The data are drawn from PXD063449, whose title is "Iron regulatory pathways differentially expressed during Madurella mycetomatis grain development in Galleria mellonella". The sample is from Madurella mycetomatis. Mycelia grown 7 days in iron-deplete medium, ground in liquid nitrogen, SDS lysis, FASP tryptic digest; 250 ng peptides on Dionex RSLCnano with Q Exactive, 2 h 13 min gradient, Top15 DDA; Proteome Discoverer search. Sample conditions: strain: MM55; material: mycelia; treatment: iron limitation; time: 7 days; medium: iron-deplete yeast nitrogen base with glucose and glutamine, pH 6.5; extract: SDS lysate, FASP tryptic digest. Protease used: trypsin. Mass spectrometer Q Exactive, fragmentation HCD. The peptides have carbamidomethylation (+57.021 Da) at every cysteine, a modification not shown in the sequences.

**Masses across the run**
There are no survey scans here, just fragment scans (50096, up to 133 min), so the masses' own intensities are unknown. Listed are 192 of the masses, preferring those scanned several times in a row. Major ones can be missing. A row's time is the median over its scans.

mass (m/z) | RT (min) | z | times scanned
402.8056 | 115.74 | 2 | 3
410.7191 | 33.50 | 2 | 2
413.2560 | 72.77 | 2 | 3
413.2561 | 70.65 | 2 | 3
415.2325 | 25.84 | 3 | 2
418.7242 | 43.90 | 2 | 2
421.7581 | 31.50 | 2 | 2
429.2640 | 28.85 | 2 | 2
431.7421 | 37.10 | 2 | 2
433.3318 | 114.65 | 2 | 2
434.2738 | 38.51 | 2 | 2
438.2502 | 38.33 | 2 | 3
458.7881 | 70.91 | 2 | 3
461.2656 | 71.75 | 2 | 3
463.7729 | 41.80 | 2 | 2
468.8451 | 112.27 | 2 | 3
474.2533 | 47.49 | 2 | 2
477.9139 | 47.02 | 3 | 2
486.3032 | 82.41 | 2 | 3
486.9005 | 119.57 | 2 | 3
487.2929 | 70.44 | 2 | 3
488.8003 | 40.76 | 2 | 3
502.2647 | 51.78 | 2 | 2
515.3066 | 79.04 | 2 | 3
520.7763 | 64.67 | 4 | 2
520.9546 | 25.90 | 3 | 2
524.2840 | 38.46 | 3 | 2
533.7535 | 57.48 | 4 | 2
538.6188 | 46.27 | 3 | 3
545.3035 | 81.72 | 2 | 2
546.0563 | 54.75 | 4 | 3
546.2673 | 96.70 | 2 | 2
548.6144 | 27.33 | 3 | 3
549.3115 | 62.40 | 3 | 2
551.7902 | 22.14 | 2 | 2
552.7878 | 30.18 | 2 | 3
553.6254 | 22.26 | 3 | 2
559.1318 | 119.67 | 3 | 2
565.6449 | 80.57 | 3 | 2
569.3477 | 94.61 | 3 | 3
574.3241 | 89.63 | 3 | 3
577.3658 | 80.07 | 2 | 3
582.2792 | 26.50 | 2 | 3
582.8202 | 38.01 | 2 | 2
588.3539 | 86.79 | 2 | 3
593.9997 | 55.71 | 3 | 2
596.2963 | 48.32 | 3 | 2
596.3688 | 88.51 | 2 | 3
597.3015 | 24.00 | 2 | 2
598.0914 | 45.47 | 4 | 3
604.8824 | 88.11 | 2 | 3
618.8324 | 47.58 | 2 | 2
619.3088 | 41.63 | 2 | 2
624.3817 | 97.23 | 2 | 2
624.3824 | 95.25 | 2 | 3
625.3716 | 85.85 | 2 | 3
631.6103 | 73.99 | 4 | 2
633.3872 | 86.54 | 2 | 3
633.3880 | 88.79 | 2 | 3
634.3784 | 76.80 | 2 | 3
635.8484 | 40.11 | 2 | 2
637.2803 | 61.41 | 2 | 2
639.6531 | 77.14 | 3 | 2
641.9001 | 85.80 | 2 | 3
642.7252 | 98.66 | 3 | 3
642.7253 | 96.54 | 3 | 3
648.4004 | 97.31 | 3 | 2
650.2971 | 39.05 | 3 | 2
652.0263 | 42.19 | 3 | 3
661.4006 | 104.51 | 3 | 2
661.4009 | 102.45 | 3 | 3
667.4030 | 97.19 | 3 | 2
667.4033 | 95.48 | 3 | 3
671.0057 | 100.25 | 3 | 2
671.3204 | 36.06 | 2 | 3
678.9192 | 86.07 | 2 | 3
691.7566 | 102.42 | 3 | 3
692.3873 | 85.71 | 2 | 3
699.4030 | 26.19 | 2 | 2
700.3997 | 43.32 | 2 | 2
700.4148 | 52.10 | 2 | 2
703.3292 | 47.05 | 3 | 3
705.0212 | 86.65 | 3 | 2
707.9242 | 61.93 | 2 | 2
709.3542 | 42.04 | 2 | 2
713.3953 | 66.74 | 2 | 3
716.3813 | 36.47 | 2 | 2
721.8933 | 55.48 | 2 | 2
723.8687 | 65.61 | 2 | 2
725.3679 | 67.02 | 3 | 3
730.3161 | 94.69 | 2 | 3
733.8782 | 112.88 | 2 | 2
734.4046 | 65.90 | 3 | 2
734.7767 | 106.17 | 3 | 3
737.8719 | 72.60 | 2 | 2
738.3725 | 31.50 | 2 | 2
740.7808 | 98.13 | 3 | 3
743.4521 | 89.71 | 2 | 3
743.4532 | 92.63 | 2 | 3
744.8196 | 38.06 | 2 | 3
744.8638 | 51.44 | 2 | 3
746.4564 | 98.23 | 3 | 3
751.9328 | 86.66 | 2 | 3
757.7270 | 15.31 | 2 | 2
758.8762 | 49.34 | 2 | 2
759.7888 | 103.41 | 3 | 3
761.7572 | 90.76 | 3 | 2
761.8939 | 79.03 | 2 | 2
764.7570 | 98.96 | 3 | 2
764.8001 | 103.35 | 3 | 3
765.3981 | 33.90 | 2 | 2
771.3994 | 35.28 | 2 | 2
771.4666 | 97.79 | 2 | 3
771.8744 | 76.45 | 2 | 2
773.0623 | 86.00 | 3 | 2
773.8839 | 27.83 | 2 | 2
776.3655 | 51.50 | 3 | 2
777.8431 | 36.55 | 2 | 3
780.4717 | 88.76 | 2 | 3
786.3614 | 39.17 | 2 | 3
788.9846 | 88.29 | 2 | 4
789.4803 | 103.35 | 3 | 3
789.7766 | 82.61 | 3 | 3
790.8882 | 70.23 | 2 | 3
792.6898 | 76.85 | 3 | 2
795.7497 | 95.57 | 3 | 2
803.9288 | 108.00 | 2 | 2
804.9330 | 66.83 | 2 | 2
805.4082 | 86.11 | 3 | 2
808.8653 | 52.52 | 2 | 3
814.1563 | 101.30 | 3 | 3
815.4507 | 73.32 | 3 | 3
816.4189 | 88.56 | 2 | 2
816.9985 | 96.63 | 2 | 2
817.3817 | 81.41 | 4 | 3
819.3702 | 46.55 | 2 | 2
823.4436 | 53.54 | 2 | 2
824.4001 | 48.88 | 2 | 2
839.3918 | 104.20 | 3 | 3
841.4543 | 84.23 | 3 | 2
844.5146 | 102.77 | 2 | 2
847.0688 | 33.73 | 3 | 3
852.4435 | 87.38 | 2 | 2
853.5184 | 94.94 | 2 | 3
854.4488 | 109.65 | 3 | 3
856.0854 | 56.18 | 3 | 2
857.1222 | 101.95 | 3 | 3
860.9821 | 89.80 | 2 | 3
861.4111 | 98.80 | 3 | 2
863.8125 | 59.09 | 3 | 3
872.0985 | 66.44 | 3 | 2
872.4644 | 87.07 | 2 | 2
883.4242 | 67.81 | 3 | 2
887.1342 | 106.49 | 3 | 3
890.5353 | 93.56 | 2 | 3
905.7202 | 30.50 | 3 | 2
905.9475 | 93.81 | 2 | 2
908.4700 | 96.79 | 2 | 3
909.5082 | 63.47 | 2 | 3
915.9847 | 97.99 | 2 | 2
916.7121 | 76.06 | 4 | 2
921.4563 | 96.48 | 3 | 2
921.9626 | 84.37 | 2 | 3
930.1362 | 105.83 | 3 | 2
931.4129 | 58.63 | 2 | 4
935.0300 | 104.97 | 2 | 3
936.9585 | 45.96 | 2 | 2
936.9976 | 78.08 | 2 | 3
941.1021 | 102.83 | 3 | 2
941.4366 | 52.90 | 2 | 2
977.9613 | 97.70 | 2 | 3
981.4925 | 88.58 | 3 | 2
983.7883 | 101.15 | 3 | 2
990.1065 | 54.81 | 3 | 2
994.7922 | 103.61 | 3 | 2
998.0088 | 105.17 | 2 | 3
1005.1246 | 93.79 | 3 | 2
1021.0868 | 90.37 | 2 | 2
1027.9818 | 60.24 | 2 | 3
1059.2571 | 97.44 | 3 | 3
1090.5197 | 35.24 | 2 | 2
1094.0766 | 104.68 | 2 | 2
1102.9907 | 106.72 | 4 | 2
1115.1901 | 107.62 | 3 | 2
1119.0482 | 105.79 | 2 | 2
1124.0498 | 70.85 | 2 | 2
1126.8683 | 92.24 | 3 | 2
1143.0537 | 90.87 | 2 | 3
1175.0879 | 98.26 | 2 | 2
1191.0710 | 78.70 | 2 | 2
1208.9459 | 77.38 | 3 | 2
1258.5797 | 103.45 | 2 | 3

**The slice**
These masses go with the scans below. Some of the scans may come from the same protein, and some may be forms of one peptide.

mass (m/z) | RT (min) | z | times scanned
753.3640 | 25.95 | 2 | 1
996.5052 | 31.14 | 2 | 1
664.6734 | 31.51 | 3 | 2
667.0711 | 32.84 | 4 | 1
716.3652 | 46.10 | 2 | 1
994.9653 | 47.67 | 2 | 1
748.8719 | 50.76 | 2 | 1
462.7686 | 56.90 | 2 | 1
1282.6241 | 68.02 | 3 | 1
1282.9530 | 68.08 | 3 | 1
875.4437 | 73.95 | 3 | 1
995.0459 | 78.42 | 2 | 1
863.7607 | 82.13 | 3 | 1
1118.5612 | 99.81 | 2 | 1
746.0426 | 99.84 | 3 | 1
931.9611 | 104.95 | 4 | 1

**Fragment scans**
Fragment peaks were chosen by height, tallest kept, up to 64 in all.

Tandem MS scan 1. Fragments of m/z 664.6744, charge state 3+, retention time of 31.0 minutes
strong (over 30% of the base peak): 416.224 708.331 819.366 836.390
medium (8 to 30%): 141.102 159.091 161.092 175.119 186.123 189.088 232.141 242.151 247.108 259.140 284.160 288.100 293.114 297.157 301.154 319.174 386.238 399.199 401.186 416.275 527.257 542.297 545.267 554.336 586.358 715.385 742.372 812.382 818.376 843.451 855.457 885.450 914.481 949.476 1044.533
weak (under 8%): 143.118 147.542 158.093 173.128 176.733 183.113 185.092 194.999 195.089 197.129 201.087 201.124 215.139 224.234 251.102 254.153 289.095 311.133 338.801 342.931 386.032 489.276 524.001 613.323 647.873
Ions assigned:
158.093: y1-NH3+
161.092: a2+
175.119: y1+
185.092: PS internal
186.123: GK internal
189.088: b2+
197.129: TI-H2O internal
201.087: AE internal
215.139: TI internal
232.141: y2+
242.151: IQ internal
284.160: b3-H2O+
293.114: YE internal
319.174: y3+
399.199: y4-NH3+
416.224: y4+
527.257: y5-H2O+
545.267: y5+
586.358: b6+
708.331: y6+
818.376: y7-H2O+
819.366: y7-NH3+
836.390: y7+
843.451: b8+
914.481: b9+
949.476: y8+
Call: STIGKVEQAEIQYEPSGR [99%]

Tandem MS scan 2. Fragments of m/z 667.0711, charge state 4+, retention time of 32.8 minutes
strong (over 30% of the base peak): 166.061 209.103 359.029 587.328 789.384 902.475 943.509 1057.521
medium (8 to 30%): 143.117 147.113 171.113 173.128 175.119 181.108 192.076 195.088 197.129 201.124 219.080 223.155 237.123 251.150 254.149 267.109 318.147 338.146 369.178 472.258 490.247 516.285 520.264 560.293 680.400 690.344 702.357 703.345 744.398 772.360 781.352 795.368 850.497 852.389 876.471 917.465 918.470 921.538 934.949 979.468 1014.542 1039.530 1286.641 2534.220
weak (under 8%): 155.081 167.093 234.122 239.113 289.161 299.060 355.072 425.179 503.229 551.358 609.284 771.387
Ions assigned:
167.093: GH-CO internal
173.128: SL-CO internal
175.119: y1+
181.108: a2+
195.088: GH internal
201.124: SL internal
209.103: b2+
223.155: HL-CO internal
239.113: TH internal
251.150: HL internal
267.109: HE internal
289.161: y2+
338.146: b3+
425.179: b4+
516.285: y4+
520.264: y9++
587.328: y5+
609.284: b11++
702.357: y6+
771.387: y7-H2O+
772.360: y7-NH3+
789.384: y7+
795.368: b7+
852.389: b8+
902.475: y8+
1039.530: y9+
Call: AHESLQEGHLDFGTTHISDANINR via the M+3 peak [99%]

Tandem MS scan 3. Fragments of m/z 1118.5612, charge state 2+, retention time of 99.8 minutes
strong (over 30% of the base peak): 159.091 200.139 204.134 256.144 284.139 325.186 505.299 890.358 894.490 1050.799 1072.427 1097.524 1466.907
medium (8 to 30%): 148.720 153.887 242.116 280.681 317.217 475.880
Ions assigned:
159.091: W immonium
200.139: a2+
204.134: y2+
317.217: y3+
325.186: b3+
505.299: y5+
894.490: y8+
Call: NLPWSTSNDDLVELFSTIGK [90%]

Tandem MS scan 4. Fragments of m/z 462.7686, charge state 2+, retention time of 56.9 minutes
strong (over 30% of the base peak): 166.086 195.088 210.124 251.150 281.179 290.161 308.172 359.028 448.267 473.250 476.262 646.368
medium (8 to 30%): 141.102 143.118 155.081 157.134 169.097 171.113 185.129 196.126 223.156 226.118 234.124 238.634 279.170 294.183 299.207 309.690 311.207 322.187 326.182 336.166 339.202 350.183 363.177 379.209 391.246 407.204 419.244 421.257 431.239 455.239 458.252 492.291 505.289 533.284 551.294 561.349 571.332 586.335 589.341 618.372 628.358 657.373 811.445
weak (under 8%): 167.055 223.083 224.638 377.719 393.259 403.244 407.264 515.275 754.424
Ions assigned:
143.118: a2+
171.113: b2+
311.207: a4+
339.202: b4+
377.719: y7++
586.335: y5+
657.373: y6+
754.424: y7+
811.445: y8+
Call: LGPAEPRGK [50%]

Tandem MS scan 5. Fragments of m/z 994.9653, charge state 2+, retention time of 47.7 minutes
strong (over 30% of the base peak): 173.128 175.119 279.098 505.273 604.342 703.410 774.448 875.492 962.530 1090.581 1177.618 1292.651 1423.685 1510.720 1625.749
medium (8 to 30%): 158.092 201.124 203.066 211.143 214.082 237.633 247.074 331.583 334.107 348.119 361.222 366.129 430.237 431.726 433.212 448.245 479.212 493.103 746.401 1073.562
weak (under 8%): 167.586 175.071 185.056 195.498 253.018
Ions assigned:
158.092: y1-NH3+
173.128: a2+
175.071: SS internal
175.119: y1+
185.056: DS-H2O internal
201.124: b2+
203.066: DS internal
247.074: MD internal
279.098: YD internal
334.107: DSM internal
348.119: YDS-H2O internal
361.222: y3+
366.129: YDS internal
430.237: y4-H2O+
479.212: b4+
505.273: y5+
604.342: y6+
703.410: y7+
774.448: y8+
875.492: y9+
962.530: y10+
1073.562: y11-NH3+
1090.581: y11+
1177.618: y12+
1292.651: y13+
1423.685: y14+
1510.720: y15+
1625.749: y16+
Call: SLYDSMDSQSTAVVGSSVR [99%]

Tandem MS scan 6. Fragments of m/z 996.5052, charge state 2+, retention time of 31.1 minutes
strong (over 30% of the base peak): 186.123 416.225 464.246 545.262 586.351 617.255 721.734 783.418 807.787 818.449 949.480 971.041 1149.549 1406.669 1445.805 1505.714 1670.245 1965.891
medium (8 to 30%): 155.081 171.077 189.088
The same neutral mass as scan 1, at another charge and at about the same time. The peaks in common include that scan's b2+, b6+, y4+, y5+ and y8+.
Ions assigned:
171.077: b2-H2O+
186.123: GK internal
189.088: b2+
416.225: y4+
545.262: y5+
586.351: b6+
949.480: y8+
1149.549: y10+
1406.669: y12+
1505.714: y13+
Call: STIGKVEQAEIQYEPSGR [90%]

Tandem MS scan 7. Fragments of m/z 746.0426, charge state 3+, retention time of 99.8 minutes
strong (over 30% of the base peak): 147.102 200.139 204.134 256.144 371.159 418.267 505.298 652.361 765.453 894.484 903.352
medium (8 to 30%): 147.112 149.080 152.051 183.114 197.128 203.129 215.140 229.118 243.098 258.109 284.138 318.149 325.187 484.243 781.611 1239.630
The same neutral mass as scan 3, at another charge and at about the same time. The peaks in common include scan 3's b3+, y2+, y5+ and y8+.
Ions assigned:
147.112: y1+
200.139: a2+
204.134: y2+
325.187: b3+
418.267: y4+
505.298: y5+
652.361: y6+
765.453: y7+
894.484: y8+
Call: NLPWSTSNDDLVELFSTIGK [90%]

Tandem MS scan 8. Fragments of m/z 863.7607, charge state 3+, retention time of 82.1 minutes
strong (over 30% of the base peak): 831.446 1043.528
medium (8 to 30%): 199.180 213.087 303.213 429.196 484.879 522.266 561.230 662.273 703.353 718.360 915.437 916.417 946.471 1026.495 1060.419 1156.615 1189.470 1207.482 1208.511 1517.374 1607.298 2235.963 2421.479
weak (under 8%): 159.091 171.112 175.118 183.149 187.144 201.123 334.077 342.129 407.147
Ions assigned:
159.091: W immonium
171.112: a2+
213.087: DP internal
303.213: y2+
342.129: PDE internal
522.266: y8++
561.230: PYGQD internal
662.273: b6+
718.360: y5+
831.446: y6+
946.471: y7+
1026.495: y8-NH3+
1043.528: y8+
1060.419: b10+
1156.615: y9+
1189.470: b11-H2O+
1207.482: b11+
Call: TPYGQDPDEGFLLLPDLNWDRK [90%]

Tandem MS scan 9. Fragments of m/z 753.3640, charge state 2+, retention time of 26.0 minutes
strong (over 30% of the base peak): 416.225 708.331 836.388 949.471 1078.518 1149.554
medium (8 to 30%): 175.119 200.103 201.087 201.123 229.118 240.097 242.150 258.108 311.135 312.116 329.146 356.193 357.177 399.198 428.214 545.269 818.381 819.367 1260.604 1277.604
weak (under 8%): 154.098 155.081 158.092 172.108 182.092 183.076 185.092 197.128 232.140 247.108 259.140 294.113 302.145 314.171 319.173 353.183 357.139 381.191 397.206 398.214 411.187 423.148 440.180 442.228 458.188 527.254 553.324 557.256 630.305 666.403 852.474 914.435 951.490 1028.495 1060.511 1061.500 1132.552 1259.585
Against scan 6, this peptide measures about 486.28 Da lighter. Recurring here: that scan's y4+, y5+, y8+ and y10+.
Ions assigned:
158.092: y1-NH3+
172.108: QA-CO internal
175.119: y1+
183.076: AE-H2O internal
185.092: PS internal
200.103: QA internal
201.087: AE internal
201.123: a2+
229.118: b2+
232.140: y2+
240.097: EQ-H2O internal
242.150: IQ internal
258.108: EQ internal
302.145: y3-NH3+
311.135: EQA-H2O internal
314.171: AEI internal
319.173: y3+
329.146: EQA internal
357.177: b3+
398.214: y4-H2O+
399.198: y4-NH3+
411.187: b4-NH3+
416.225: y4+
428.214: b4+
442.228: QAEI internal
458.188: EQAE internal
527.254: y5-H2O+
545.269: y5+
557.256: b5+
630.305: y11-H2O++
708.331: y6+
818.381: y7-H2O+
819.367: y7-NH3+
836.388: y7+
949.471: y8+
1060.511: y9-H2O+
1078.518: y9+
1149.554: y10+
1277.604: y11+
Call: VEQAEIQYEPSGR [99%]

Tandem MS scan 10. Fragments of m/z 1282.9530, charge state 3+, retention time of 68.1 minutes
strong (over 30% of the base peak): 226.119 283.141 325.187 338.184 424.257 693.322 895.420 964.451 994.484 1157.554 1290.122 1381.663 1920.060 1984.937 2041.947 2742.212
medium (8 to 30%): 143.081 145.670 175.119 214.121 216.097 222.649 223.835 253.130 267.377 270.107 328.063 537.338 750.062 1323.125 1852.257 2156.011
Ions assigned:
143.081: b2+
175.119: y1+
214.121: b3+
216.097: NT internal
226.119: PQ internal
283.141: b4-H2O+
325.187: PQV internal
338.184: y2+
424.257: PQVV internal
693.322: y5+
895.420: y7+
964.451: y16++
994.484: y8+
1157.554: y9+
1381.663: y11+
1984.937: y17+
2041.947: y18+
Call: AAASEFSLTGTTEPQVVLGGPANTYSHYVTTPEEYR via the M+3 peak [80%]; or AAASEFSLTGTTEPQ[Deamidated]VVLGGPANTYSHYVTTPEEYR via the M+2 peak [10%]
A deamidated peptide is hard to tell from a heavier isotope of the unmodified one.

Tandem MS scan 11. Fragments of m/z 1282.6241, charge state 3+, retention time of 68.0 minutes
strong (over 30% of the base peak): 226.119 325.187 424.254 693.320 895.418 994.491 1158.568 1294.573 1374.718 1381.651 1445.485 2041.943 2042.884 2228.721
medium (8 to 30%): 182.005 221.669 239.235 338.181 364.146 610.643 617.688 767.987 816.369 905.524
Ions assigned:
226.119: GPA internal
325.187: PQV internal
338.181: y2+
693.320: y5+
895.418: y7+
994.491: y8+
1381.651: y11+
2041.943: y18+
Call: AAASEFSLTGTTEPQVVLGGPANTYSHYVTTPEEYR via the M+2 peak [60%]

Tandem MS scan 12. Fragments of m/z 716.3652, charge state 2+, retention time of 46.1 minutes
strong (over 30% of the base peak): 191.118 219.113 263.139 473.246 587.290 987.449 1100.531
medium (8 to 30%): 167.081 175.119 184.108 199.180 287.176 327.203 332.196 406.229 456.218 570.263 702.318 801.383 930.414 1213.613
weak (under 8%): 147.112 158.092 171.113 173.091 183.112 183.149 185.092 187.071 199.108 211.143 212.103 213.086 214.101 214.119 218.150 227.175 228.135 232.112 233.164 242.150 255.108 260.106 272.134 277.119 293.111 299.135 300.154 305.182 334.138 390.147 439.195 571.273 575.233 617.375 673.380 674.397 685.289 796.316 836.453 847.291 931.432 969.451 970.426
Ions assigned:
158.092: y1-NH3+
167.081: PS-H2O internal
171.113: IG internal
175.119: y1+
184.108: NP-CO internal
185.092: PS internal
187.071: GE internal
191.118: a2+
199.180: II-CO internal
212.103: NP internal
219.113: b2+
227.175: II internal
272.134: y2-NH3+
299.135: NPS internal
300.154: IGE internal
332.196: b3+
456.218: y4-NH3+
473.246: y4+
570.263: y5-NH3+
587.290: y5+
685.289: y6-NH3+
702.318: y6+
801.383: y7+
970.426: y9-NH3+
987.449: y9+
1100.531: y10+
1213.613: y11+
Call: AFIIGEVDNPSNR [99%]

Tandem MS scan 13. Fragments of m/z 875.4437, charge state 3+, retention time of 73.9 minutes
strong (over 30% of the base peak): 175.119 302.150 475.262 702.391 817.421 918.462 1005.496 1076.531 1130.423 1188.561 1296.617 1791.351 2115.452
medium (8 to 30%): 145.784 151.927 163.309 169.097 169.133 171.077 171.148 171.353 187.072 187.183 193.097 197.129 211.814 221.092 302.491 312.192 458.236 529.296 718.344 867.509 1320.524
Ions assigned:
169.133: PV-CO internal
175.119: y1+
187.072: b2+
193.097: GY-CO internal
197.129: PV internal
221.092: GY internal
458.236: y5-NH3+
475.262: y5+
702.391: y7+
817.421: y8+
918.462: y9+
1005.496: y10+
1076.531: y11+
1296.617: y13+
Call: ADITGPVVEINFAGYASTDQVGSGVR via the M+1 peak [90%]

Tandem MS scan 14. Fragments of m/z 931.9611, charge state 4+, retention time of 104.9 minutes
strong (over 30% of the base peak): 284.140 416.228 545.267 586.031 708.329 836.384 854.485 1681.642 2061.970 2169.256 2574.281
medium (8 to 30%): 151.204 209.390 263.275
Ions assigned:
284.140: PW internal
416.228: y4+
545.267: y5+
708.329: y6+
836.384: y7+
2574.281: b23+
Call: NLPWSTSNDDLVELFSTIGKVEQAEIQYEPSGR via the M+2 peak [55%]

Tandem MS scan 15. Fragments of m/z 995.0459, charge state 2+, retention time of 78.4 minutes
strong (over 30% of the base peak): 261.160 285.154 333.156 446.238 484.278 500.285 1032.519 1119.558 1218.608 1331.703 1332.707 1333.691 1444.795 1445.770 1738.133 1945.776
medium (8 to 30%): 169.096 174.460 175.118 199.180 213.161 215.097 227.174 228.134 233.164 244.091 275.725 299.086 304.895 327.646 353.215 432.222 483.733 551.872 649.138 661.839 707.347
Ions assigned:
175.118: y1+
199.180: II-CO internal
227.174: II internal
233.164: FI-CO internal
261.160: FI internal
285.154: b3+
333.156: GQF internal
432.222: b4+
446.238: GQFI internal
707.347: y7+
1032.519: y10+
1218.608: y12+
1331.703: y13+
1332.707: y13+ M+1
Call: VGQFIIIVSPVEATTMAGR [99%]

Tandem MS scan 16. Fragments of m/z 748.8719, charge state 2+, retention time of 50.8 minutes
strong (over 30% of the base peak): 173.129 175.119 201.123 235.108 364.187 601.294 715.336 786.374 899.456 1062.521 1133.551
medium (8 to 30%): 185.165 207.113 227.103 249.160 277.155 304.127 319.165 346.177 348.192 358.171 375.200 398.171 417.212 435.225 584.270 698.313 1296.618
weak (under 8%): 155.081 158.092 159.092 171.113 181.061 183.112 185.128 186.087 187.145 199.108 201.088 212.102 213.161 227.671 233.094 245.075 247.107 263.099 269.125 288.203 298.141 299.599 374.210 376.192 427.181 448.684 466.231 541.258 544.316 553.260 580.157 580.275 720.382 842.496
Ions assigned:
158.092: y1-NH3+
173.129: a2+
175.119: y1+
183.112: b2-H2O+
185.128: LA internal
186.087: AN internal
199.108: PE-CO internal
201.088: EA internal
201.123: b2+
207.113: YA-CO internal
212.102: NP internal
227.103: PE internal
235.108: YA internal
249.160: LY-CO internal
277.155: LY internal
298.141: PEA internal
346.177: b3-H2O+
348.192: LYA internal
358.171: y6++
364.187: b3+
375.200: y3+
398.171: YAY internal
417.212: b4-H2O+
427.181: PEAE internal
435.225: b4+
580.275: b5-H2O+
584.270: y5-NH3+
601.294: y5+
698.313: y6-NH3+
715.336: y6+
786.374: y7+
899.456: y8+
1062.521: y9+
1133.551: y10+
1296.618: y11+
Call: SLYAYLANPEAER [99%]

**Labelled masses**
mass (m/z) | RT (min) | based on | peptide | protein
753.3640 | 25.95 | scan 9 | VEQAEIQYEPSGR | Single-strand telomeric DNA-binding protein GBP2 (A0A175W484)
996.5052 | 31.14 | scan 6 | STIGKVEQAEIQYEPSGR | Single-strand telomeric DNA-binding protein GBP2 (A0A175W484)
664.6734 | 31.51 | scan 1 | STIGKVEQAEIQYEPSGR | Single-strand telomeric DNA-binding protein GBP2 (A0A175W484)
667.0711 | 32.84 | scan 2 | AHESLQEGHLDFGTTHISDANINR via the M+3 peak | Neutral ceramidase (A0A175W3N0)
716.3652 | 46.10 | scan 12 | AFIIGEVDNPSNR | Neutral ceramidase (A0A175W3N0)
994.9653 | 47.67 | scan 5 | SLYDSMDSQSTAVVGSSVR | Neutral ceramidase (A0A175W3N0)
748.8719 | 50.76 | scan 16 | SLYAYLANPEAER | Neutral ceramidase (A0A175W3N0)
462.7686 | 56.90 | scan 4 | LGPAEPRGK (only a guess) | Neutral ceramidase (A0A175W3N0), if the peptide is right
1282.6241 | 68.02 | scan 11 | AAASEFSLTGTTEPQVVLGGPANTYSHYVTTPEEYR via the M+2 peak (uncertain) | Neutral ceramidase (A0A175W3N0), if the peptide is right
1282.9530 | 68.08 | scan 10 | AAASEFSLTGTTEPQVVLGGPANTYSHYVTTPEEYR via the M+3 peak (uncertain) | Neutral ceramidase (A0A175W3N0)
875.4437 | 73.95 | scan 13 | ADITGPVVEINFAGYASTDQVGSGVR via the M+1 peak | Neutral ceramidase (A0A175W3N0)
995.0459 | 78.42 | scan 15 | VGQFIIIVSPVEATTMAGR | Neutral ceramidase (A0A175W3N0)
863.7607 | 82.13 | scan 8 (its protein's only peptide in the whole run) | TPYGQDPDEGFLLLPDLNWDRK | M7GpppX diphosphatase (A0A175W8X5) (rests on one peptide)
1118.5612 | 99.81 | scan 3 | NLPWSTSNDDLVELFSTIGK | Single-strand telomeric DNA-binding protein GBP2 (A0A175W484)
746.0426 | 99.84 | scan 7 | NLPWSTSNDDLVELFSTIGK | Single-strand telomeric DNA-binding protein GBP2 (A0A175W484)
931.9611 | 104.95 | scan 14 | NLPWSTSNDDLVELFSTIGKVEQAEIQYEPSGR via the M+2 peak (uncertain) | Single-strand telomeric DNA-binding protein GBP2 (A0A175W484), if the peptide is right

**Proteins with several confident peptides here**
- Scans 1, 3, 6, 7 and 9: 3 peptides of Single-strand telomeric DNA-binding protein GBP2 (MMYC01_204957, A0A175W484). These scans cover residues 333-365 of its 427 residues. Scan 14 may belong here too.
- Scans 2, 5, 10, 12, 13, 15 and 16: 7 peptides of Neutral ceramidase (MMYC01_205512, A0A175W3N0). These scans cover residues 80-105, 112-124, 208-244, 389-407, 513-531 and 539-574 of its 763 residues. Scans 4 and 11 may belong here too.